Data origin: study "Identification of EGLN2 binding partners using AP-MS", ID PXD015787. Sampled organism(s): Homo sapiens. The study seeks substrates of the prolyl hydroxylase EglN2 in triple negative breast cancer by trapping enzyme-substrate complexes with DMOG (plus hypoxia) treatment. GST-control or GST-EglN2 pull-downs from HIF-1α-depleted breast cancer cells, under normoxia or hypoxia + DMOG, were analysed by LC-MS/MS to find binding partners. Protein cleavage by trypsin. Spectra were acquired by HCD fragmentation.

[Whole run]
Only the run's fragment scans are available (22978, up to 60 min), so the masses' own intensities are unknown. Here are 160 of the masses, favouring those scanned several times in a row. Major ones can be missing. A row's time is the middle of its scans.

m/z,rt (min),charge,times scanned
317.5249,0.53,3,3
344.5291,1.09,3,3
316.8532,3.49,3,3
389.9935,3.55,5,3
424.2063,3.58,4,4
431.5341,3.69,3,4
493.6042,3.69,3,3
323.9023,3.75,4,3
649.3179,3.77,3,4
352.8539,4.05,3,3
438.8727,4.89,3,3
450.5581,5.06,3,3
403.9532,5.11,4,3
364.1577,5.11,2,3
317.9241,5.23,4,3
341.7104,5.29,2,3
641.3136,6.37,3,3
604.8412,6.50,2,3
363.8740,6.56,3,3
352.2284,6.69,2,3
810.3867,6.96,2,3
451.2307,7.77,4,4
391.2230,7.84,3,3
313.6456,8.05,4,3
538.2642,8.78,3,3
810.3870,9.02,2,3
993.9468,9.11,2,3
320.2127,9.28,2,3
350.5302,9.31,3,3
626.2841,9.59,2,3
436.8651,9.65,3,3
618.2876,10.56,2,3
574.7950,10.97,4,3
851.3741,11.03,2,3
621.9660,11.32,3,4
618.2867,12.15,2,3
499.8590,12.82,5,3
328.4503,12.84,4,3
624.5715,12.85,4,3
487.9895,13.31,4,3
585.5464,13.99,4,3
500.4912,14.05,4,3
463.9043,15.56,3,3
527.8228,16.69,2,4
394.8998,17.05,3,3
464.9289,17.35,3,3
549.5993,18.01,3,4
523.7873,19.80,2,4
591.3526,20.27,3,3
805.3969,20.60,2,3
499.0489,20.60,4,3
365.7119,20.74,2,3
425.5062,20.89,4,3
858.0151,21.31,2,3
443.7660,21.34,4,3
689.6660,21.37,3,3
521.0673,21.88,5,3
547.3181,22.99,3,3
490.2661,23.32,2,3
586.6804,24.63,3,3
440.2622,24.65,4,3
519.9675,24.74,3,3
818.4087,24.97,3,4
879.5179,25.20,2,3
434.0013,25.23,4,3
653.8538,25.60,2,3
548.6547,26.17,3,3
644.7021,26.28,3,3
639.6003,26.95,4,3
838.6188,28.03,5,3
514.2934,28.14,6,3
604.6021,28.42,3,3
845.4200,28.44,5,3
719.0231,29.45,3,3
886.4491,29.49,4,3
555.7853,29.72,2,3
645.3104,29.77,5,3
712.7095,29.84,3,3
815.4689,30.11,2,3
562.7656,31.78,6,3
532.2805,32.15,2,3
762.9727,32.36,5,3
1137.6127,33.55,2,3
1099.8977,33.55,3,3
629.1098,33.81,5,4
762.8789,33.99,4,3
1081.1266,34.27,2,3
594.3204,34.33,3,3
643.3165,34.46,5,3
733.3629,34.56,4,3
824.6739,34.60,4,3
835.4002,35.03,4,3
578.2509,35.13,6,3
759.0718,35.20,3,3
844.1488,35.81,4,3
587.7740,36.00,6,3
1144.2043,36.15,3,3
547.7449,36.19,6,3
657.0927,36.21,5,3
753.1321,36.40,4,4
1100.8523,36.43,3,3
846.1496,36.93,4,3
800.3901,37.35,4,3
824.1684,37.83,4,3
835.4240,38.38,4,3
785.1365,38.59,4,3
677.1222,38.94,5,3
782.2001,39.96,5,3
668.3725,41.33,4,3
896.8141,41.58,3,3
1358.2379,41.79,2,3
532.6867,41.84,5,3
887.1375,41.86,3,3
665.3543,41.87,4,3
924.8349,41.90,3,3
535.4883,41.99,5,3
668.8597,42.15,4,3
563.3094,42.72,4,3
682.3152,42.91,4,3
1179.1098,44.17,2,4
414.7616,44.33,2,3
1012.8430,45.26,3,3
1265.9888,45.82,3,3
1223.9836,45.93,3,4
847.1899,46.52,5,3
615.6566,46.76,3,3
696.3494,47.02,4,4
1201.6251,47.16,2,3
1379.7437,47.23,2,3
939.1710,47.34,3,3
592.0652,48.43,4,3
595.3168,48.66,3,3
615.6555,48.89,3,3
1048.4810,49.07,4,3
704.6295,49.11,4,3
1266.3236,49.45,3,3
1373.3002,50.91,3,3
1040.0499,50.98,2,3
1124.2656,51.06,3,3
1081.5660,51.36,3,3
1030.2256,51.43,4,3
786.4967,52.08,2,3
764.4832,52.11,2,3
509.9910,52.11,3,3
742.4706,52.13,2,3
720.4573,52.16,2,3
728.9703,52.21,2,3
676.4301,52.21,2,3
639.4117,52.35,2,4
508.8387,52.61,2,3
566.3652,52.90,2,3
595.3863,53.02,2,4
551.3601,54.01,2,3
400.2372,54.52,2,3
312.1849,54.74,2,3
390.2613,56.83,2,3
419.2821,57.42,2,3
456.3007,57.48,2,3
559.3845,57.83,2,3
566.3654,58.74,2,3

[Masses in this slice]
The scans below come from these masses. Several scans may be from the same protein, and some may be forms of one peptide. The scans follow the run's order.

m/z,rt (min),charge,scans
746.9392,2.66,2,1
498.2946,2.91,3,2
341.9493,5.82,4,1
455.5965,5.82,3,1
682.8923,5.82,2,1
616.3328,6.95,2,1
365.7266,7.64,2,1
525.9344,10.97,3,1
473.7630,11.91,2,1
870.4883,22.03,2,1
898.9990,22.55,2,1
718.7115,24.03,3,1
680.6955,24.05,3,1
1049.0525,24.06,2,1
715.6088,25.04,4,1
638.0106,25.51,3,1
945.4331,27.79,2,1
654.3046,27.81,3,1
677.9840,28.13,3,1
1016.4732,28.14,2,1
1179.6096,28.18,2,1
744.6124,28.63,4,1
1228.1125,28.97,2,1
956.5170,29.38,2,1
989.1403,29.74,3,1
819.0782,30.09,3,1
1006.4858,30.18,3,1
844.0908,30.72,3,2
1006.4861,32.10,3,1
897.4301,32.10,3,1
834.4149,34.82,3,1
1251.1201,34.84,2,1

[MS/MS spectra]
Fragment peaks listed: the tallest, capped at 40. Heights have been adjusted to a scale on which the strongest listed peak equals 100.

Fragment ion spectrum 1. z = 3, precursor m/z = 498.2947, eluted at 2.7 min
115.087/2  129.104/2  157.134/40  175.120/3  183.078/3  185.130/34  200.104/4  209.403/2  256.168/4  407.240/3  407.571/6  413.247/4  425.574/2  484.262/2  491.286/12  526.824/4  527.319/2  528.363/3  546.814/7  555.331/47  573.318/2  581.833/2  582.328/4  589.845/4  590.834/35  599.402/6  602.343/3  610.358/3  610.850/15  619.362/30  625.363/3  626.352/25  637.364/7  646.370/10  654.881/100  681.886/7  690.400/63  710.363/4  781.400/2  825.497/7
Fragment annotation:
129.10  y1-H2O
157.13  a2
185.13  b2
200.10  internal-AQ
256.17  b3
413.25  y11^3
526.82  y9^2
528.36  y4
546.81  y10-NH3^2
555.33  y10^2
599.40  y5
610.36  y11-H2O^2
610.85  y11-NH3^2
619.36  y11^2
646.37  y12-NH3^2
654.88  y12^2
681.89  y13-NH3^2
690.40  y13^2
825.50  y7
Call: LAAQGARPEAPKRK
Estimated confidence: 99%
From: Prolyl hydroxylase EGLN2 (EGLN2, Q96KS0)

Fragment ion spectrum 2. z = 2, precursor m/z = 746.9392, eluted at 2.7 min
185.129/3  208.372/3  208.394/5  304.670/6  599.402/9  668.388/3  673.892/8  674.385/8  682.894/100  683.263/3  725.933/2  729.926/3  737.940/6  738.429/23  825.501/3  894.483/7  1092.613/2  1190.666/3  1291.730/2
Same neutral mass as scan 1, in a different charge state and at about the same time. Shared peaks include scan 1's b2, y5 and y7.
Fragment annotation:
185.13  b2
599.40  y5
668.39  b7
673.89  b13^2
737.94  p-H2O^2
738.43  p-NH3^2
825.50  y7
894.48  b9
1190.67  b12
1291.73  y12-NH3
Call: LAAQGARPEAPKRK
Estimated confidence: 90%
From: Prolyl hydroxylase EGLN2 (EGLN2, Q96KS0)

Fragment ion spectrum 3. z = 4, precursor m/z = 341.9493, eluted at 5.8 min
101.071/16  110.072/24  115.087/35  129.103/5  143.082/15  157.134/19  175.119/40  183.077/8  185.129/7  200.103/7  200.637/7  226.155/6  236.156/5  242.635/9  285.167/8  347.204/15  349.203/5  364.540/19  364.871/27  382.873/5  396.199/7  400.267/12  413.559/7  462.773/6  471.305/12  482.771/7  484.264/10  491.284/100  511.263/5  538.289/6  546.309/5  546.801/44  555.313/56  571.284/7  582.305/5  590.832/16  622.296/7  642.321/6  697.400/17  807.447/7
Relative to scan 1, the neutral mass is about 128.09 Da lighter. Shared peaks include scan 1's b2. Shifted by that mass, divided by the ion's charge: that scan's y4 to 400.27 (y3 here), y5 to 471.31 (y4 here), y7 to 697.40 (y6 here), y9^2 to 462.77 (y8^2 here), y10^2 to 491.28 (y9^2 here).
Fragment annotation:
101.07  imm. Q
115.09  internal-AA-CO
143.08  internal-AA
157.13  a2
175.12  y1
185.13  b2
200.10  internal-AQ
200.64  y3^2
226.16  internal-PK
236.16  y4^2
285.17  internal-GAR
349.20  y6^2
400.27  y3
462.77  y8^2
471.31  y4
482.77  y9-NH3^2
491.28  y9^2
546.31  y10-H2O^2
546.80  y10-NH3^2
555.31  y10^2
590.83  y11^2
697.40  y6
Call: LAAQGARPEAPKR
Estimated confidence: 99%
From: Prolyl hydroxylase EGLN2 (EGLN2, Q96KS0)

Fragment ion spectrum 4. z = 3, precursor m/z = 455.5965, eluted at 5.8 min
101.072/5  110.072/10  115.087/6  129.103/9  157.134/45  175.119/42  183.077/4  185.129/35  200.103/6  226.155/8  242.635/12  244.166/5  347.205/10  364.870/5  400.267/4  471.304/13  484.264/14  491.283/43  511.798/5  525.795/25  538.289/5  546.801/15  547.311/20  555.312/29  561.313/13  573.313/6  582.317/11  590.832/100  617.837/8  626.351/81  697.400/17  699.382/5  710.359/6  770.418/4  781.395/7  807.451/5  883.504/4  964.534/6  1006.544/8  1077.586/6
Same neutral mass as scan 3, at another charge and at about the same time. Recurring here: scan 3's b2, y1, y3, y4, y6, y9^2, y10^2 and y11^2.
Fragment annotation:
101.07  imm. Q
157.13  a2
175.12  y1
185.13  b2
200.10  internal-AQ
226.16  internal-PK
400.27  y3
471.30  y4
491.28  y9^2
546.80  y10-NH3^2
555.31  y10^2
582.32  y11-NH3^2
590.83  y11^2
617.84  y12-NH3^2
626.35  y12^2
697.40  y6
964.53  y9-NH3
Call: LAAQGARPEAPKR
Estimated confidence: 99%
From: Prolyl hydroxylase EGLN2 (EGLN2, Q96KS0)

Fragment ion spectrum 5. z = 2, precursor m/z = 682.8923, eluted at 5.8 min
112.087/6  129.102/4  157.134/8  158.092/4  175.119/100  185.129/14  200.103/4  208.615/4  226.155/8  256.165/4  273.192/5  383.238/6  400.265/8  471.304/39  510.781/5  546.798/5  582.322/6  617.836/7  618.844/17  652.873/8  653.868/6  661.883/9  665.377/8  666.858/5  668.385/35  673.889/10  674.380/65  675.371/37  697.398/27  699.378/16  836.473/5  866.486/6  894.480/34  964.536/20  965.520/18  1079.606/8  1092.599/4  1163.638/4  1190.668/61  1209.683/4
Same neutral mass as scan 3, at another charge and at about the same time. The peaks in common include scan 3's b2, y1, y3, y4 and y6.
Fragment annotation:
112.09  imm. R-NH3
157.13  a2
158.09  y1-NH3
175.12  y1
185.13  b2
200.10  internal-AQ
226.16  internal-PK
256.17  b3
383.24  y3-NH3
400.27  y3
471.30  y4
546.80  y10-NH3^2
582.32  y11-NH3^2
617.84  y12-NH3^2
668.39  b7
673.89  p-H2O^2
674.38  p-NH3^2
697.40  y6
836.47  y7-NH3
866.49  a9
894.48  b9
964.54  y9-NH3
965.52  b10
1092.60  y10-NH3
1163.64  y11-NH3
1190.67  b12
Call: LAAQGARPEAPKR
Estimated confidence: 99%
From: Prolyl hydroxylase EGLN2 (EGLN2, Q96KS0)

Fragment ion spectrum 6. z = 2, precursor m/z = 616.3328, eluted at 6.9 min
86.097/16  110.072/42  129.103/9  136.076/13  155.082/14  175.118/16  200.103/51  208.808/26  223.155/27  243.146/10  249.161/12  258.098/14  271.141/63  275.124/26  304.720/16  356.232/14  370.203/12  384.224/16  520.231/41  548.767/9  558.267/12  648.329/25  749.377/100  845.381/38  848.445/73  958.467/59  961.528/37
Fragment annotation:
86.10  imm. L/I
175.12  y1
200.10  b3
243.15  a4
271.14  b4
356.23  a5
384.22  b5
520.23  y4
648.33  y5
749.38  y6
848.45  y7
961.53  y8
Call: GAAALVTKGC(cam)QR
Estimated confidence: 99%
From: Prolyl hydroxylase EGLN2 (EGLN2, Q96KS0)

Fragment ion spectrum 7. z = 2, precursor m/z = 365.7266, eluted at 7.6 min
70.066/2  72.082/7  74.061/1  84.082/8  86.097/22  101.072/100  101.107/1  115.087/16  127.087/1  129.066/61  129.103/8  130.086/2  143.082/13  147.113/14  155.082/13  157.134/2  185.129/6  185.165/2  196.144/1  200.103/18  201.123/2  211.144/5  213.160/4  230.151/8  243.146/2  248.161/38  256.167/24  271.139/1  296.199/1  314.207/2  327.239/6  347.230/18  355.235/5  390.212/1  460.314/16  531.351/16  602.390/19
Relative to scan 6, this peptide measures about 501.21 Da lighter. Shared peaks include that scan's b3 and b4. Shifted by that mass: that scan's y5 to 147.11 (y1 here), y6 to 248.16 (y2 here), y7 to 347.23 (y3 here), y8 to 460.31 (y4 here).
Fragment annotation:
72.08  imm. V
74.06  imm. T
84.08  imm. K-NH3
86.10  imm. L/I
101.07  a2
101.11  imm. K
115.09  internal-AA-CO
129.07  b2
129.10  y1-H2O
130.09  y1-NH3
143.08  internal-AA
147.11  y1
157.13  internal-AL-CO
185.13  internal-AL
185.17  internal-LV-CO
200.10  b3
201.12  internal-VT
213.16  internal-LV
230.15  y2-H2O
243.15  a4
248.16  y2
256.17  internal-AAL
271.14  b4
296.20  internal-LVT-H2O
314.21  internal-LVT
347.23  y3
355.24  internal-AALV
460.31  y4
531.35  y5
602.39  y6
Call: GAAALVTK
Estimated confidence: 99%
From: Prolyl hydroxylase EGLN2 (EGLN2, Q96KS0)

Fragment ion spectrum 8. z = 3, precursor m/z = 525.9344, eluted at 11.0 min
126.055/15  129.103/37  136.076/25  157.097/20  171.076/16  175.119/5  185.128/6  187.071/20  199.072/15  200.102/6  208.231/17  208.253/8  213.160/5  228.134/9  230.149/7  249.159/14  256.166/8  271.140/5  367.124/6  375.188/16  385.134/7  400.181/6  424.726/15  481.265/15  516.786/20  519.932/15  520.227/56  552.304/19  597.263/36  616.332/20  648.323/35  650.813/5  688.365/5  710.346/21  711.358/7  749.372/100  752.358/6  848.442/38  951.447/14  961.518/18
Relative to scan 6, the neutral mass is about 344.13 Da heavier. Recurring here: scan 6's y1, y4, y5, y6, y7 and y8.
Fragment annotation:
175.12  y1
185.13  internal-AL
187.07  internal-EG
199.07  b2-NH3
200.10  internal-GAA
213.16  internal-LV
230.15  internal-TK
256.17  internal-AAL
271.14  internal-GAAA
375.19  y6^2
385.13  b4-NH3
424.73  y7^2
481.27  y8^2
516.79  y9^2
519.93  p-H2O^3
520.23  y4
552.30  y10^2
597.26  b7-H2O
616.33  y12^2
648.32  y5
710.35  b8-H2O
749.37  y6
848.44  y7
961.52  y8
Call: QSEGAAALVTKGC(cam)QR
Estimated confidence: 99%
From: Prolyl hydroxylase EGLN2 (EGLN2, Q96KS0)

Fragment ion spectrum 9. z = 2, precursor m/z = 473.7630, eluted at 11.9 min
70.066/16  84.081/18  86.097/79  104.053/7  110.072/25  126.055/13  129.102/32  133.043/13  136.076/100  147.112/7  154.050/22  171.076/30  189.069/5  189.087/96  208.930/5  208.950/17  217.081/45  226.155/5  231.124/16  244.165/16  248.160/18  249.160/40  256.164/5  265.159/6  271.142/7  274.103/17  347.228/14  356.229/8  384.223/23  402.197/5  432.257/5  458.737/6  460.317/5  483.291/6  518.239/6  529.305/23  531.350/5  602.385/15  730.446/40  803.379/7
Against scan 7, this peptide measures about 216.07 Da heavier. The peaks in common include that scan's y1, y2, y3, y4, y5 and y6.
Fragment annotation:
84.08  imm. K-NH3
86.10  imm. L/I
129.10  y1-H2O
147.11  y1
189.09  a2
217.08  b2
248.16  y2
256.16  internal-AAL
271.14  internal-GAAA
274.10  b3
347.23  y3
460.32  y4
531.35  y5
602.39  y6
730.45  y8
Call: SEGAAALVTK
Estimated confidence: 99%
From: Prolyl hydroxylase EGLN2 (EGLN2, Q96KS0)

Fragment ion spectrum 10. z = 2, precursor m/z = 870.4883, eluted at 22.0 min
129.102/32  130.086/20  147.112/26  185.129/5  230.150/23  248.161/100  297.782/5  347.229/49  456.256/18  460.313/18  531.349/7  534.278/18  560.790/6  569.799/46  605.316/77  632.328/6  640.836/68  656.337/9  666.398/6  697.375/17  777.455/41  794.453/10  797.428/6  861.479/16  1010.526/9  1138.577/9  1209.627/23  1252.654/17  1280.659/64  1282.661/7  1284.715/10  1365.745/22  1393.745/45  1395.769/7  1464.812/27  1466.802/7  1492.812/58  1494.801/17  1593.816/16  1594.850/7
Relative to scan 9, this peptide measures about 793.45 Da heavier. Shared peaks include scan 9's y1, y2, y3, y4 and y5. Shifted by that mass: that scan's b2 to 1010.53 (b9 here).
Fragment annotation:
129.10  y1-H2O
130.09  y1-NH3
147.11  y1
185.13  internal-AL
230.15  y2-H2O
248.16  y2
347.23  y3
456.26  b4
460.31  y4
531.35  y5
534.28  b10^2
560.79  b11-H2O^2
569.80  b11^2
605.32  b12^2
640.84  b13^2
666.40  b6
697.38  b14^2
777.46  y15^2
794.45  b7
797.43  b16^2
861.48  p-H2O^2
1010.53  b9
1138.58  b11
1209.63  b12
1280.66  b13
1284.72  y13
1365.75  a14
1393.75  b14
1464.81  a15
1492.81  b15
Call: GELRPLQSEGAAALVTK
Estimated confidence: 99%
From: Prolyl hydroxylase EGLN2 (EGLN2, Q96KS0)

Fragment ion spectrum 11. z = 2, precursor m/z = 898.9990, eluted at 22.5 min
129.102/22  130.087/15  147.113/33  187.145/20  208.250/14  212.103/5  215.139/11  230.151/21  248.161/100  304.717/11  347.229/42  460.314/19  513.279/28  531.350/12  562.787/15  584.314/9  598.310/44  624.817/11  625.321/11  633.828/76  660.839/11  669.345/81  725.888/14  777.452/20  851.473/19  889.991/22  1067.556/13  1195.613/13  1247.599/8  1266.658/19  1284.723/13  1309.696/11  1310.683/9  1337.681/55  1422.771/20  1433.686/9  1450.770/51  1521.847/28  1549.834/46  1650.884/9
Compared with scan 10, this peptide measures about 57.02 Da heavier. The peaks in common include scan 10's y1, y2, y3, y4, y5, y13 and y15^2. Shifted by that mass, divided by the ion's charge: that scan's b4 to 513.28 (b5 here), b7 to 851.47 (b8 here), b9 to 1067.56 (b10 here), b10^2 to 562.79 (b11^2 here), b11 to 1195.61 (b12 here).
Fragment annotation:
129.10  y1-H2O
130.09  y1-NH3
147.11  y1
230.15  y2-H2O
248.16  y2
347.23  y3
460.31  y4
513.28  b5
531.35  y5
562.79  b11^2
598.31  b12^2
624.82  b13-H2O^2
625.32  b13-NH3^2
633.83  b13^2
660.84  b14-NH3^2
669.35  b14^2
725.89  b15^2
777.45  y15^2
851.47  b8
889.99  p-H2O^2
1067.56  b10
1195.61  b12
1266.66  b13
1284.72  y13
1309.70  a14
1337.68  b14
1422.77  a15
1450.77  b15
1521.85  a16
1549.83  b16
1650.88  b17
Call: GGELRPLQSEGAAALVTK
Estimated confidence: 99%
From: Prolyl hydroxylase EGLN2 (EGLN2, Q96KS0)

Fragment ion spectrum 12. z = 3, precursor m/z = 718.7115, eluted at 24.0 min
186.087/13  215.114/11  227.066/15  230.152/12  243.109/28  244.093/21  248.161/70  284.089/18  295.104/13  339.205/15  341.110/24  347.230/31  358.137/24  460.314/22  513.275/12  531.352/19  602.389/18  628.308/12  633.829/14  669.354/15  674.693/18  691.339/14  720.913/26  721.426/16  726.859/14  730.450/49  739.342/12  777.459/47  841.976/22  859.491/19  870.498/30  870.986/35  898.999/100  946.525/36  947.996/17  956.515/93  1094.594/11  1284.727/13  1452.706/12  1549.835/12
Against scan 11, the neutral mass is about 357.13 Da heavier. The peaks in common include scan 11's y2, y3, y4, y5, y13 and y15^2.
Fragment annotation:
186.09  internal-GQ
215.11  a3
230.15  y2-H2O
243.11  b3
244.09  internal-QD
248.16  y2
339.21  internal-PLQ
341.11  b4-NH3
347.23  y3
358.14  b4
460.31  y4
531.35  y5
602.39  y6
720.91  y14^2
730.45  y8
777.46  y15^2
841.98  y16^2
859.49  y9
899.00  y18^2
946.53  y10
948.00  y19-NH3^2
956.52  y19^2
1284.73  y13
Call: GGQDGGELRPLQSEGAAALVTK
Estimated confidence: 99%
From: Prolyl hydroxylase EGLN2 (EGLN2, Q96KS0)

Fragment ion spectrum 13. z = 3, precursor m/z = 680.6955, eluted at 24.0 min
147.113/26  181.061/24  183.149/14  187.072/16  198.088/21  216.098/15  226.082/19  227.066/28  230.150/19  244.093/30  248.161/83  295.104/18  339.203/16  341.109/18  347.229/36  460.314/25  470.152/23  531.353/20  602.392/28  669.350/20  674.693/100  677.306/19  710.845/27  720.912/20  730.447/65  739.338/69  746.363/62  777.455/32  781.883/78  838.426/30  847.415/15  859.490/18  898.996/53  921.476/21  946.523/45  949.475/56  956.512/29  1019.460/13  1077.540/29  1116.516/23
Relative to scan 12, this peptide measures about 114.05 Da lighter. Shared peaks include that scan's y6, y8, y9, y10, y14^2, y15^2, y18^2 and y19^2. Moved by the same mass: scan 12's b4 to 244.09 (b2 here).
Fragment annotation:
147.11  y1
187.07  internal-GE
216.10  a2
226.08  b2-H2O
227.07  b2-NH3
230.15  y2-H2O
244.09  b2
248.16  y2
339.20  internal-PLQ
341.11  b4-NH3
347.23  y3
460.31  y4
470.15  b5-NH3
531.35  y5
602.39  y6
674.69  p-H2O^3
710.85  b14-H2O^2
720.91  y14^2
730.45  y8
739.34  b7-NH3
746.36  b15-H2O^2
777.46  y15^2
781.88  b16-H2O^2
838.43  b17-H2O^2
859.49  y9
899.00  y18^2
946.52  y10
949.48  b9-NH3
956.51  y19^2
1077.54  b10-NH3
Call: QDGGELRPLQSEGAAALVTK
Estimated confidence: 99%
From: Prolyl hydroxylase EGLN2 (EGLN2, Q96KS0)

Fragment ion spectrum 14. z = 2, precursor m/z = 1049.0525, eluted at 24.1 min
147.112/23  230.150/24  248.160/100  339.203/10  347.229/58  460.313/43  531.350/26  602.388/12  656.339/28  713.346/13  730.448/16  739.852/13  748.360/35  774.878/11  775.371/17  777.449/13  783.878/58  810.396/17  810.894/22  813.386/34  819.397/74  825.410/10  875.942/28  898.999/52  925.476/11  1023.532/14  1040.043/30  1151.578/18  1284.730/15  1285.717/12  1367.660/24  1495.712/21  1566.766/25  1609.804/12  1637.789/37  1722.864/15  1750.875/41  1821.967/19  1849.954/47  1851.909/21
Relative to scan 12, this peptide measures about 57.02 Da lighter. Shared peaks include that scan's y3, y4, y5, y6, y8, y13, y15^2 and y18^2.
Fragment annotation:
147.11  y1
230.15  y2-H2O
248.16  y2
339.20  internal-PLQ
347.23  y3
460.31  y4
531.35  y5
602.39  y6
730.45  y8
739.85  b15-NH3^2
748.36  b15^2
774.88  b16-H2O^2
775.37  b16-NH3^2
777.45  y15^2
783.88  b16^2
810.40  b17-H2O^2
810.89  b17-NH3^2
813.39  b8
819.40  b17^2
875.94  b18^2
899.00  y18^2
925.48  b19^2
1023.53  b10
1040.04  p-H2O^2
1151.58  b11
1284.73  y13
1367.66  b13
1495.71  b15
1566.77  b16
1609.80  a17
1637.79  b17
1750.88  b18
1849.95  b19
Call: GQDGGELRPLQSEGAAALVTK
Estimated confidence: 99%
From: Prolyl hydroxylase EGLN2 (EGLN2, Q96KS0)

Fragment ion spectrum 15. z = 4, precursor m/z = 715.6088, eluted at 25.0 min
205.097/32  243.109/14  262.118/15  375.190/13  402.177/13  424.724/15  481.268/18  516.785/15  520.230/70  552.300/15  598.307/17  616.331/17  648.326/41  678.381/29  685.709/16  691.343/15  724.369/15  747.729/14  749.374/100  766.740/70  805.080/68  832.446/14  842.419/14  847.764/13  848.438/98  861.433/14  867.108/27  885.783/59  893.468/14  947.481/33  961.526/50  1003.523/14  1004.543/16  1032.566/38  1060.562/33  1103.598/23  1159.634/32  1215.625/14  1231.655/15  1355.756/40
Compared with scan 8, the neutral mass is about 1283.62 Da heavier. Shared peaks include that scan's y6^2, y7, y7^2, y8, y8^2, y9^2, y10^2 and y12^2.
Fragment annotation:
205.10  b2
243.11  internal-GGQ
262.12  b3
375.19  y6^2
424.72  y7^2
481.27  y8^2
516.79  y9^2
520.23  y4
552.30  y10^2
616.33  y12^2
648.33  y5
685.71  y19^3
724.37  y14^2
747.73  y21^3
749.37  y6
766.74  y22^3
805.08  y23^3
847.76  y24^3
848.44  y7
885.78  y26^3
893.47  y17^2
961.53  y8
1032.57  y9
1103.60  y10
1231.66  y12
Call: GFGGQDGGELRPLQSEGAAALVTKGC(cam)QR
Estimated confidence: 99%
From: Prolyl hydroxylase EGLN2 (EGLN2, Q96KS0)

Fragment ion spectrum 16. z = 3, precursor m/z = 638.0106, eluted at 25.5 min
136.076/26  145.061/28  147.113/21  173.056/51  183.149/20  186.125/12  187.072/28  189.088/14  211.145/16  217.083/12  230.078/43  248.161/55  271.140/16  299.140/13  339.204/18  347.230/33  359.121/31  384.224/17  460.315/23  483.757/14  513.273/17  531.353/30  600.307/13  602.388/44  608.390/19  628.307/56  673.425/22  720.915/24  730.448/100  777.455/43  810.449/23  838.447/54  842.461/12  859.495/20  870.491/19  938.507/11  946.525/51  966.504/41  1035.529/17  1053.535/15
Relative to scan 11, the neutral mass is about 115.03 Da heavier. The peaks in common include scan 11's y1, y2, y3, y4, y5 and y15^2. Moved by the same mass: scan 11's b5 to 628.31 (b6 here), b8 to 966.50 (b9 here).
Fragment annotation:
145.06  a2
147.11  y1
173.06  b2
183.15  internal-PL-CO
187.07  internal-GE
189.09  internal-SE-CO
211.15  internal-PL
217.08  internal-SE
230.08  b3
248.16  y2
271.14  internal-GAAA
339.20  internal-PLQ
347.23  y3
359.12  b4
460.32  y4
483.76  b9^2
531.35  y5
602.39  y6
628.31  b6
673.43  y7
720.92  y14^2
730.45  y8
777.46  y15^2
810.45  a8
838.45  b8
842.46  y9-NH3
859.50  y9
870.49  y17^2
938.51  a9
946.53  y10
966.50  b9
1035.53  b10-H2O
1053.54  b10
Call: DGGELRPLQSEGAAALVTK
Estimated confidence: 99%
From: Prolyl hydroxylase EGLN2 (EGLN2, Q96KS0)

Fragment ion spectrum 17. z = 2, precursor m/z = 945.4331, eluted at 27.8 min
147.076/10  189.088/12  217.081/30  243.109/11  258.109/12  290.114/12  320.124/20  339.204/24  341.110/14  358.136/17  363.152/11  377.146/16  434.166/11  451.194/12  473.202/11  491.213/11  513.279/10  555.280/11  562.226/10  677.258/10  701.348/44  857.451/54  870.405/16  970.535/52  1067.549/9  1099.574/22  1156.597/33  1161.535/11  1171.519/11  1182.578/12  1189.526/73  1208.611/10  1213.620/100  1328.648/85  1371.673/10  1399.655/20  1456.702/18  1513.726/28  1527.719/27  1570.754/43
Fragment annotation:
147.08  y2
189.09  internal-SE-CO
217.08  internal-SE
243.11  internal-GGQ
258.11  y3-H2O
320.12  b3
339.20  internal-PLQ
358.14  internal-GGQD
363.15  y4
377.15  b4
434.17  b5
473.20  y5-H2O
491.21  y5
555.28  internal-PLQSE
562.23  b6
677.26  b7
701.35  y7
857.45  y8
970.54  y9
1099.57  y10
1156.60  y11
1161.54  a12
1171.52  b12-H2O
1189.53  b12
1213.62  y12
1328.65  y13
1371.67  a14
1399.66  b14
1456.70  y14
1513.73  y15
1527.72  b15
1570.75  y16
Call: DGFGGQDGGELRPLQSEGA
Estimated confidence: 99%
From: Prolyl hydroxylase EGLN2 (EGLN2, Q96KS0)

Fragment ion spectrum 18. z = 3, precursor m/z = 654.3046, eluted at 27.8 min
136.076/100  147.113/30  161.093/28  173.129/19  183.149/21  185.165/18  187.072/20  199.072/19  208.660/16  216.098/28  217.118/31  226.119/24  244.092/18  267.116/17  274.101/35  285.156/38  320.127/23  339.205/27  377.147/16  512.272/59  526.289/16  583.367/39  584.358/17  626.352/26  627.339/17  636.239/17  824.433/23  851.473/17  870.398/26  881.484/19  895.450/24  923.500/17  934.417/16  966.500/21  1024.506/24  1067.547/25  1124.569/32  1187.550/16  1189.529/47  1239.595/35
Against scan 17, the neutral mass is about 71.04 Da heavier. Recurring here: scan 17's b3, b4 and b12.
Fragment annotation:
161.09  y2
320.13  b3
377.15  b4
1189.53  b12
Call: DGFGGQDGGELRPLQSEGAA
Estimated confidence: 60%
Alternatives: something unlisted, 40%
From: Prolyl hydroxylase EGLN2 (EGLN2, Q96KS0), if the peptide is right

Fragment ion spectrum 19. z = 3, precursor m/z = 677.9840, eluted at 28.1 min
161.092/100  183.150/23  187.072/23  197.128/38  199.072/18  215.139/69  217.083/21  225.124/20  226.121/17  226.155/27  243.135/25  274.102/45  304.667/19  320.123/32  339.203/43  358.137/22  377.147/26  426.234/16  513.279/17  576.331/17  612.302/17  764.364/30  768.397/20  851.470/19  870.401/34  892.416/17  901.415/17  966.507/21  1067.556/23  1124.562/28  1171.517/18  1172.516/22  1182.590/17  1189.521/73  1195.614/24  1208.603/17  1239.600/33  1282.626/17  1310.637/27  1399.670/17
Relative to scan 17, this peptide measures about 142.08 Da heavier. Recurring here: scan 17's b3, b4, b12 and b14.
Fragment annotation:
161.09  y2
274.10  internal-SEG
320.12  b3
339.20  internal-PLQ
358.14  internal-GGQD
377.15  b4
426.23  internal-PLQS
612.30  internal-PLQSEG
764.36  b15^2
1171.52  b12-H2O
1172.52  b12-NH3
1189.52  b12
1399.67  b14
Call: DGFGGQDGGELRPLQSEGAAA
Estimated confidence: 90%
From: Prolyl hydroxylase EGLN2 (EGLN2, Q96KS0)

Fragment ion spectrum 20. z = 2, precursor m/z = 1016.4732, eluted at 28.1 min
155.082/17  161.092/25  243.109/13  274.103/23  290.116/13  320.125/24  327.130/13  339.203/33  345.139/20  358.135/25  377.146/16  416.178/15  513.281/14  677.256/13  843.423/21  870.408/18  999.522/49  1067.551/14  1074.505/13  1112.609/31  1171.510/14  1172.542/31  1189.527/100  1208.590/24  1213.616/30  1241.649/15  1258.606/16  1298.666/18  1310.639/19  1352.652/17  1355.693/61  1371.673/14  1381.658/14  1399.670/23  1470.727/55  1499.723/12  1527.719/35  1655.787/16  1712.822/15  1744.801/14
Same neutral mass as scan 19, at another charge and at about the same time. Shared peaks include that scan's b3, b4, b12, b14 and y2.
Fragment annotation:
161.09  y2
243.11  internal-GGQ
274.10  internal-SEG
320.13  b3
327.13  internal-QSE-H2O
339.20  internal-PLQ
345.14  internal-QSE
358.14  internal-GGQD
377.15  b4
677.26  b7
843.42  y9
999.52  y10
1112.61  y11
1171.51  b12-H2O
1189.53  b12
1241.65  y12
1298.67  y13
1355.69  y14
1371.67  a14
1381.66  b14-H2O
1399.67  b14
1470.73  y15
1499.72  a15
1527.72  b15
1655.79  y17
1712.82  y18
Call: DGFGGQDGGELRPLQSEGAAA
Estimated confidence: 99%
From: Prolyl hydroxylase EGLN2 (EGLN2, Q96KS0)

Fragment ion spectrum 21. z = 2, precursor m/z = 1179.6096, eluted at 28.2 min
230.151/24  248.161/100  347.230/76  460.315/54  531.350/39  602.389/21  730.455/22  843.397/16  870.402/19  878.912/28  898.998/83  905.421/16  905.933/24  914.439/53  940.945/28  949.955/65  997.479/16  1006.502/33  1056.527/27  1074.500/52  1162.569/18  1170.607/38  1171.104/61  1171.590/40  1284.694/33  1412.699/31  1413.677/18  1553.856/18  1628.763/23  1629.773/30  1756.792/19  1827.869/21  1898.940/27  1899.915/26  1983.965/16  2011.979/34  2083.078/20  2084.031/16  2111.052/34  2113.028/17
Against scan 12, the neutral mass is about 204.09 Da heavier. The peaks in common include scan 12's y2, y3, y4, y5, y6, y8 and y18^2.
Fragment annotation:
230.15  y2-H2O
248.16  y2
347.23  y3
460.32  y4
531.35  y5
602.39  y6
730.46  y8
843.40  b17^2
870.40  b18-NH3^2
878.91  b18^2
899.00  y18^2
905.42  b19-H2O^2
905.93  b19-NH3^2
914.44  b19^2
940.95  b20-H2O^2
949.96  b20^2
997.48  b21-H2O^2
1006.50  b21^2
1074.50  b11
1170.61  p-H2O^2
1171.10  p-NH3^2
1412.70  b14
1628.76  b16
1629.77  b16 iso1
1827.87  b19
2011.98  b21
2111.05  b22
Call: GFGGQDGGELRPLQSEGAAALVTK
Estimated confidence: 90%
From: Prolyl hydroxylase EGLN2 (EGLN2, Q96KS0)

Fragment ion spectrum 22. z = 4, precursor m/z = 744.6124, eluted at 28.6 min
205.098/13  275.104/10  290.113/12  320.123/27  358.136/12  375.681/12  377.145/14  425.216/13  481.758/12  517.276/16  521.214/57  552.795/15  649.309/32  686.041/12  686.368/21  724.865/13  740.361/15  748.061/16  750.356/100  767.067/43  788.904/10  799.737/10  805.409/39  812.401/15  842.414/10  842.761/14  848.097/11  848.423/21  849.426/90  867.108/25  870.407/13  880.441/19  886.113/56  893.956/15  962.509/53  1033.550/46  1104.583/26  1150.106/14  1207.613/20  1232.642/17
Relative to scan 20, this peptide measures about 943.49 Da heavier. Shared peaks include scan 20's b3 and b4. Moved by the same mass: that scan's y2 to 1104.58 (y10 here).
Fragment annotation:
205.10  internal-GF
320.12  b3
358.14  internal-GGQD
375.68  y6^2
377.15  b4
425.22  y7^2
481.76  y8^2
517.28  y9^2
521.21  y4
552.80  y10^2
649.31  y5
686.04  y19^3
724.87  y14^2
740.36  p-NH3^4
748.06  y21^3
750.36  y6
767.07  y22^3
788.90  y15^2
805.41  y23^3
848.10  y24^3
849.43  y7
867.11  y25^3
886.11  y26^3
893.96  y17^2
962.51  y8
1033.55  y9
1104.58  y10
1150.11  y22^2
1207.61  y23^2
1232.64  y12
Call: DGFGGQDGGELRPLQSEGAAALVTKGC(cam)Q(deam)R
Estimated confidence: 95%
From: Prolyl hydroxylase EGLN2 (EGLN2, Q96KS0)

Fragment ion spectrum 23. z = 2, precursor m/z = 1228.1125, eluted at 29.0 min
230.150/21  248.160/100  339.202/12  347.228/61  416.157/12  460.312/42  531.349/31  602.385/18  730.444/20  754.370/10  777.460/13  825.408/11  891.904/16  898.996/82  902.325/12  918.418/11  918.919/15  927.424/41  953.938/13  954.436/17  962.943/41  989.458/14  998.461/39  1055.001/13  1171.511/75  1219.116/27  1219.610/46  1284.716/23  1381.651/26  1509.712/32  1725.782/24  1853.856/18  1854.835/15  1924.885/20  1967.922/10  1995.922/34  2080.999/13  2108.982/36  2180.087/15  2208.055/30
Relative to scan 21, this peptide measures about 97.01 Da heavier. Shared peaks include that scan's y2, y3, y4, y5, y6, y8 and y18^2. Shifted by that mass, divided by the ion's charge: that scan's b11 to 1171.51 (b12 here), b14 to 1509.71 (b15 here), b16 to 1725.78 (b17 here), b17^2 to 891.90 (b18^2 here), b18^2 to 927.42 (b19^2 here).
Fragment annotation:
230.15  y2-H2O
248.16  y2
339.20  internal-PLQ
347.23  y3
416.16  b5
460.31  y4
531.35  y5
602.39  y6
730.44  y8
777.46  y15^2
891.90  b18^2
899.00  y18^2
902.33  b10
918.42  b19-H2O^2
918.92  b19-H2O^2 iso1
927.42  b19^2
953.94  b20-H2O^2
954.44  b20-NH3^2
962.94  b20^2
989.46  b21-H2O^2
998.46  b21^2
1055.00  b22^2
1171.51  b12
1219.12  p-H2O^2
1219.61  p-NH3^2
1284.72  y13
1381.65  b14
1509.71  b15
1725.78  b17
1853.86  b19
1924.89  b20
1967.92  a21
1995.92  b21
2081.00  a22
2108.98  b22
2208.06  b23
Call: D(-h2o)GFGGQDGGELRPLQSEGAAALVTK
Estimated confidence: 55%
Alternatives: DGFGGQD(-h2o)GGELRPLQSEGAAALVTK, 30%; something unlisted, 15%
The fragments leave the site open.
From: Prolyl hydroxylase EGLN2 (EGLN2, Q96KS0)

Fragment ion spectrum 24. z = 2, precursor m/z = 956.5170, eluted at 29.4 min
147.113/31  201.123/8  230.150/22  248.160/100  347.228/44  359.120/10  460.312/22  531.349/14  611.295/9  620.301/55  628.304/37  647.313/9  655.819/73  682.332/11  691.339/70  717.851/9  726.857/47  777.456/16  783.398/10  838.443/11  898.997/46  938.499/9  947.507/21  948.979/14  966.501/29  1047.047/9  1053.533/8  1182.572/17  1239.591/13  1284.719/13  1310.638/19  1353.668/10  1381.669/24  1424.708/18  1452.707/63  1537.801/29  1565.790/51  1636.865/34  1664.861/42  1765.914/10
Same neutral mass as scan 16, in a different charge state, but 4 min later. Recurring here: scan 16's b9, b10, y1, y2, y3, y4, y5 and y15^2.
Fragment annotation:
147.11  y1
201.12  internal-VT
230.15  y2-H2O
248.16  y2
347.23  y3
359.12  b4
460.31  y4
531.35  y5
611.30  b12-H2O^2
620.30  b12^2
628.30  b6
647.31  b13-NH3^2
655.82  b13^2
682.33  b14-H2O^2
691.34  b14^2
717.85  b15-H2O^2
726.86  b15^2
777.46  y15^2
783.40  b16^2
838.44  b8
899.00  y18^2
938.50  a9
947.51  p-H2O^2
966.50  b9
1053.53  b10
1182.57  b11
1239.59  b12
1284.72  y13
1310.64  b13
1353.67  a14
1381.67  b14
1424.71  a15
1452.71  b15
1537.80  a16
1565.79  b16
1636.87  a17
1664.86  b17
1765.91  b18
Call: DGGELRPLQSEGAAALVTK
Estimated confidence: 90%
From: Prolyl hydroxylase EGLN2 (EGLN2, Q96KS0)

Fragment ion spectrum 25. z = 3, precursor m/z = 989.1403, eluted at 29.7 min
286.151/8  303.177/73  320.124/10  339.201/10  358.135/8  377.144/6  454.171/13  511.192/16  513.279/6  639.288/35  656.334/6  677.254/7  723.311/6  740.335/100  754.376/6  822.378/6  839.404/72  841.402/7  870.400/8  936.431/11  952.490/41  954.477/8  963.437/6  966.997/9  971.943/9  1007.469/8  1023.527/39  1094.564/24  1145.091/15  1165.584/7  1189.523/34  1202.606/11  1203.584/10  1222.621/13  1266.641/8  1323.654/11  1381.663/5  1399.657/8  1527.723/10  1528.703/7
Against scan 22, this peptide measures about 10.02 Da lighter. Recurring here: scan 22's b3 and b4. Shifted by that mass: scan 22's y4 to 511.19, y5 to 639.29, y6 to 740.34, y7 to 839.40, y8 to 952.49.
Fragment annotation:
286.15  y2-NH3
303.18  y2
320.12  b3
339.20  internal-PLQ
358.14  internal-GGQD
377.14  b4
454.17  y3
511.19  y4
639.29  y5
677.25  b7
723.31  y6-NH3
740.34  y6
822.38  y7-NH3
839.40  y7
936.43  b19^2
952.49  y8
963.44  b20-NH3^2
967.00  y18^2
971.94  b20^2
1007.47  b21^2
1023.53  y9
1094.56  y10
1145.09  y22^2
1189.52  b12
1202.61  y23^2
1222.62  y12
1266.64  y24^2
1323.65  y26^2
1381.66  b14-H2O
1399.66  b14
1527.72  b15
Call: DGFGGQDGGELRPLQSEGAAALVTKGC(triox)QR
Estimated confidence: 85%
Alternatives: something unlisted, 15%
From: Prolyl hydroxylase EGLN2 (EGLN2, Q96KS0)

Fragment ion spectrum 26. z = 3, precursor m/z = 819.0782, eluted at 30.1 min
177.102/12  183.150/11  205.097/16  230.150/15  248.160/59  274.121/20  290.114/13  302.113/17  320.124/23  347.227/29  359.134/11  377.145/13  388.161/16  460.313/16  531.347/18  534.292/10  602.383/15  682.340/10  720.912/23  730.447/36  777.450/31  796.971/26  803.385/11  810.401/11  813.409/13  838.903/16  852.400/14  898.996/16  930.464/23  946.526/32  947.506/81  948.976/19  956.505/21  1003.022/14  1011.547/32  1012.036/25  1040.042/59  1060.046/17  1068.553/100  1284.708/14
Against scan 21, this peptide measures about 97.01 Da heavier. Recurring here: scan 21's y2, y3, y4, y5, y6, y8 and y18^2.
Fragment annotation:
177.10  internal-GF-CO
205.10  internal-GF
230.15  y2-H2O
248.16  y2
302.11  b3-H2O
320.12  b3
347.23  y3
359.13  b4-H2O
377.15  b4
460.31  y4
531.35  y5
602.38  y6
720.91  y14^2
730.45  y8
777.45  y15^2
813.41  p-NH3^3
899.00  y18^2
946.53  y10
947.51  y19^2
1003.02  y20-NH3^2
1011.55  y20^2
1040.04  y21^2
1060.05  y22-NH3^2
1068.55  y22^2
1284.71  y13
Call: DGFGGQD(-h2o)GGELRPLQSEGAAALVTK
Estimated confidence: 85%
Alternatives: something unlisted, 15%
From: Prolyl hydroxylase EGLN2 (EGLN2, Q96KS0)

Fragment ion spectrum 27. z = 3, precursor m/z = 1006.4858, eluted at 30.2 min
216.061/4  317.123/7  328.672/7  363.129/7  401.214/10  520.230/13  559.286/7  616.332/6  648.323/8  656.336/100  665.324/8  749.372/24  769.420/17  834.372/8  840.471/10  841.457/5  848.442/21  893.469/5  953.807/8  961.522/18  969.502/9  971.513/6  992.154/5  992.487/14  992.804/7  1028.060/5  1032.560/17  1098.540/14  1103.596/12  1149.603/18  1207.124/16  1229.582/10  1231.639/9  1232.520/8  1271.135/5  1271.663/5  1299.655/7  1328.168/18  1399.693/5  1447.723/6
Compared with scan 15, the neutral mass is about 158.03 Da heavier. Recurring here: that scan's y5, y6, y7, y8, y9, y10, y12^2 and y17^2. Shifted by that mass: scan 15's b2 to 363.13 (b3 here).
Fragment annotation:
216.06  b2
363.13  b3
520.23  y4
616.33  y12^2
648.32  y5
749.37  y6
848.44  y7
893.47  y17^2
953.81  y28^3
961.52  y8
971.51  y18^2
1028.06  y19^2
1032.56  y9
1103.60  y10
1149.60  y22^2
1207.12  y23^2
1232.52  b12
1271.14  y24^2
1299.66  y25^2
1328.17  y26^2
1447.72  y14
Call: (carb)-DGFGGQDGGELRPLQSEGAAALVTKGC(cam)QR
Estimated confidence: 90%
From: Prolyl hydroxylase EGLN2 (EGLN2, Q96KS0)

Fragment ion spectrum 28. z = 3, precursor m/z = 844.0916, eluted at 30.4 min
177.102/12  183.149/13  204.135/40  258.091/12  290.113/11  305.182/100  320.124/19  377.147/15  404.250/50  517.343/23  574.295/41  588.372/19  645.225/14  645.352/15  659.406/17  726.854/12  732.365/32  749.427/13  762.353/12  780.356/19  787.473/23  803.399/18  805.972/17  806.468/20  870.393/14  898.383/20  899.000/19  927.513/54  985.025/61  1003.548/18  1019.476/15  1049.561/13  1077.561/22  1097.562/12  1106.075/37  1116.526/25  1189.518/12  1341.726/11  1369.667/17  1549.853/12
Fragment annotation: none
Call: none found

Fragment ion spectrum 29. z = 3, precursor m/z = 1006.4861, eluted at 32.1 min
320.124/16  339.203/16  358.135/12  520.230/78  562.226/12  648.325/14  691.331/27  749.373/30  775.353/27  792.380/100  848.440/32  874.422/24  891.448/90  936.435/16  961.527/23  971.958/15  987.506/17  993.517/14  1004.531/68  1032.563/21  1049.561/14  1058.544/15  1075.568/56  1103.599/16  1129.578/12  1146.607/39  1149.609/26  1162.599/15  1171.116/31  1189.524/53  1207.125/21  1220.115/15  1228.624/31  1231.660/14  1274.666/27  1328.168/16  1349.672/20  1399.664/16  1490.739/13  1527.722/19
Against scan 22, this peptide measures about 42.02 Da heavier. Shared peaks include that scan's b3. Moved by the same mass: scan 22's y5 to 691.33, y6 to 792.38, y7 to 891.45, y8 to 1004.53, y9 to 1075.57.
Fragment annotation:
320.12  b3
339.20  internal-PLQ
358.14  internal-GGQD
520.23  y4
562.23  b6
691.33  y5
775.35  y6-NH3
792.38  y6
874.42  y7-NH3
891.45  y7
936.44  b19^2
971.96  b20^2
987.51  y8-NH3
1004.53  y8
1049.56  y19^2
1058.54  y9-NH3
1075.57  y9
1129.58  y10-NH3
1146.61  y10
1162.60  y22-NH3^2
1171.12  y22^2
1189.52  b12
1220.12  y23-NH3^2
1228.62  y23^2
1274.67  y12
1349.67  y26^2
1399.66  b14
1490.74  y14
1527.72  b15
Call: DGFGGQDGGELRPLQSEGAAALVTK(carb)GC(cam)QR
Estimated confidence: 90%
From: Prolyl hydroxylase EGLN2 (EGLN2, Q96KS0)

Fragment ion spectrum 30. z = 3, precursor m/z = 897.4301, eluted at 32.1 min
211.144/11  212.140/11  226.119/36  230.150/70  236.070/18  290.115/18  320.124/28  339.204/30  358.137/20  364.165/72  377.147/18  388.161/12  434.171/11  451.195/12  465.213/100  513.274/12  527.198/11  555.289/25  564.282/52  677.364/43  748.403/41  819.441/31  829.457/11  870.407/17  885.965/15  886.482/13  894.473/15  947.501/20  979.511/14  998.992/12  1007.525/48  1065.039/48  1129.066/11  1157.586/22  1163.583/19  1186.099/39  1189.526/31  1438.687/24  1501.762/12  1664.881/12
Against scan 20, the neutral mass is about 658.34 Da heavier. Shared peaks include scan 20's b3, b4 and b12. Moved by the same mass: scan 20's y2 to 819.44 (y8 here), y9 to 1501.76 (y15 here).
Fragment annotation:
211.14  internal-PL
212.14  internal-TK-H2O
230.15  internal-TK
236.07  y2
320.12  b3
339.20  internal-PLQ
358.14  internal-GGQD
364.17  y3
377.15  b4
434.17  b5
465.21  y4
564.28  y5
677.36  y6
748.40  y7
819.44  y8
947.50  y10
1007.53  y20^2
1065.04  y21^2
1129.07  y22^2
1157.59  y23^2
1163.58  y12
1186.10  y24^2
1189.53  b12
1501.76  y15
Call: DGFGGQDGGELRPLQSEGAAALVTKGC(cam)
Estimated confidence: 99%
From: Prolyl hydroxylase EGLN2 (EGLN2, Q96KS0)

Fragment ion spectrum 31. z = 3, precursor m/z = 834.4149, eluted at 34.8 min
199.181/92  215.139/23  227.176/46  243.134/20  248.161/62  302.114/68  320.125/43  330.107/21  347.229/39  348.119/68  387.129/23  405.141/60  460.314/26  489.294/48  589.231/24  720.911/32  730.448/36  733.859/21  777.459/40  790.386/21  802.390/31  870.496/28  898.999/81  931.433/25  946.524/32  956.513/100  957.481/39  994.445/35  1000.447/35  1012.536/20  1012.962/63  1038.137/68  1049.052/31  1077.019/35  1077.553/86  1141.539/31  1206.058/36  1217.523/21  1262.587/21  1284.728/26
Against scan 26, the neutral mass is about 46.01 Da heavier. The peaks in common include that scan's y3, y4, y8, y10, y13, y14^2, y15^2 and y18^2.
Fragment annotation:
215.14  internal-EL-CO
243.13  internal-EL
248.16  y2
320.13  a3
330.11  b3-H2O
347.23  y3
348.12  b3
387.13  b4-H2O
405.14  b4
460.31  y4
720.91  y14^2
730.45  y8
777.46  y15^2
870.50  y17^2
899.00  y18^2
946.52  y10
956.51  y19^2
1012.96  b21-NH3^2
1049.05  y21^2
1217.52  b12
1284.73  y13
Call: (fo)-DGFGGQDGGELRPLQSEGAAALVTK
Estimated confidence: 85%
Alternatives: something unlisted, 15%
From: Prolyl hydroxylase EGLN2 (EGLN2, Q96KS0)

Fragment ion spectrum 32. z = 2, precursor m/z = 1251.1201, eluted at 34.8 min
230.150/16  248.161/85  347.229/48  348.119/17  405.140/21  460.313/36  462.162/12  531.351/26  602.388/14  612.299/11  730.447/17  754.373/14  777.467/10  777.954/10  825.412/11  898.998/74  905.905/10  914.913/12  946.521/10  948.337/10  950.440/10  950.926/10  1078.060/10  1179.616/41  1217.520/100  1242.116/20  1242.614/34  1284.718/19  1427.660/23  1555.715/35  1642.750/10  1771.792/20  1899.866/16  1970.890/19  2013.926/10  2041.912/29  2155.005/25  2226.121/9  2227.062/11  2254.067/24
The same neutral mass as scan 31, at another charge and at about the same time. The peaks in common include scan 31's b12, y2, y3, y4, y8, y10, y13 and y18^2.
Fragment annotation:
230.15  y2-H2O
248.16  y2
347.23  y3
348.12  b3
405.14  b4
460.31  y4
462.16  b5
531.35  y5
602.39  y6
612.30  internal-PLQSEG
730.45  y8
899.00  y18^2
905.91  b18-H2O^2
914.91  b18^2
946.52  y10
948.34  b10
1179.62  y24^2
1217.52  b12
1242.12  p-H2O^2
1242.61  p-NH3^2
1284.72  y13
1427.66  b14
1555.72  b15
1642.75  b16
1771.79  b17
1899.87  b19
1970.89  b20
2013.93  a21
2041.91  b21
2155.01  b22
2254.07  b23
Call: (fo)-DGFGGQDGGELRPLQSEGAAALVTK
Estimated confidence: 90%
From: Prolyl hydroxylase EGLN2 (EGLN2, Q96KS0)

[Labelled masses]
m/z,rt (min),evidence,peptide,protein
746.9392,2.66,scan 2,LAAQGARPEAPKRK,EGLN2
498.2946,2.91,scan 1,LAAQGARPEAPKRK,EGLN2
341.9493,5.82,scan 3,LAAQGARPEAPKR,EGLN2
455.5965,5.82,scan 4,LAAQGARPEAPKR,EGLN2
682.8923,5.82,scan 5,LAAQGARPEAPKR,EGLN2
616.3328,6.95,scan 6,GAAALVTKGC(cam)QR,EGLN2
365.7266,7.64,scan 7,GAAALVTK,EGLN2
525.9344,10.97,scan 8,QSEGAAALVTKGC(cam)QR,EGLN2
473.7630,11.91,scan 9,SEGAAALVTK,EGLN2
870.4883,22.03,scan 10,GELRPLQSEGAAALVTK,EGLN2
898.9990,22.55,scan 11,GGELRPLQSEGAAALVTK,EGLN2
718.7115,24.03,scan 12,GGQDGGELRPLQSEGAAALVTK,EGLN2
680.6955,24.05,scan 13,QDGGELRPLQSEGAAALVTK,EGLN2
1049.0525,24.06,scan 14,GQDGGELRPLQSEGAAALVTK,EGLN2
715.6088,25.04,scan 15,GFGGQDGGELRPLQSEGAAALVTKGC(cam)QR,EGLN2
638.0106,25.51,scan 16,DGGELRPLQSEGAAALVTK,EGLN2
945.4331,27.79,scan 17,DGFGGQDGGELRPLQSEGA,EGLN2
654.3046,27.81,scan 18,DGFGGQDGGELRPLQSEGAA (uncertain),"EGLN2, if the peptide is right"
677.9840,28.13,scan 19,DGFGGQDGGELRPLQSEGAAA,EGLN2
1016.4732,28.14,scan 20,DGFGGQDGGELRPLQSEGAAA,EGLN2
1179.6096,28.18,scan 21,GFGGQDGGELRPLQSEGAAALVTK,EGLN2
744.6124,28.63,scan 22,DGFGGQDGGELRPLQSEGAAALVTKGC(cam)Q(deam)R,EGLN2
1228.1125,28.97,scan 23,D(-h2o)GFGGQDGGELRPLQSEGAAALVTK (site uncertain),EGLN2
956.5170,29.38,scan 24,DGGELRPLQSEGAAALVTK,EGLN2
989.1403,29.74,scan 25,DGFGGQDGGELRPLQSEGAAALVTKGC(triox)QR,EGLN2
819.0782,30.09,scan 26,DGFGGQD(-h2o)GGELRPLQSEGAAALVTK,EGLN2
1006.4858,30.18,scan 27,(carb)-DGFGGQDGGELRPLQSEGAAALVTKGC(cam)QR,EGLN2
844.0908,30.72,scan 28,unknown,-
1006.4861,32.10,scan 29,DGFGGQDGGELRPLQSEGAAALVTK(carb)GC(cam)QR,EGLN2
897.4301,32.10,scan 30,DGFGGQDGGELRPLQSEGAAALVTKGC(cam),EGLN2
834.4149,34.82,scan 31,(fo)-DGFGGQDGGELRPLQSEGAAALVTK,EGLN2
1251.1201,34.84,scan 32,(fo)-DGFGGQDGGELRPLQSEGAAALVTK,EGLN2

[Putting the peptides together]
- Scans 1, 2, 3, 4, 5, 6, 7, 8, 9, 10, 11, 12, 13, 14, 15, 16, 17, 19, 20, 21, 22, 23, 24, 25, 26, 27, 29, 30, 31 and 32: 19 peptides of Prolyl hydroxylase EGLN2 (EGLN2, Q96KS0). These scans cover residues 78-120 of its 407 residues. Scan 18 may belong here too.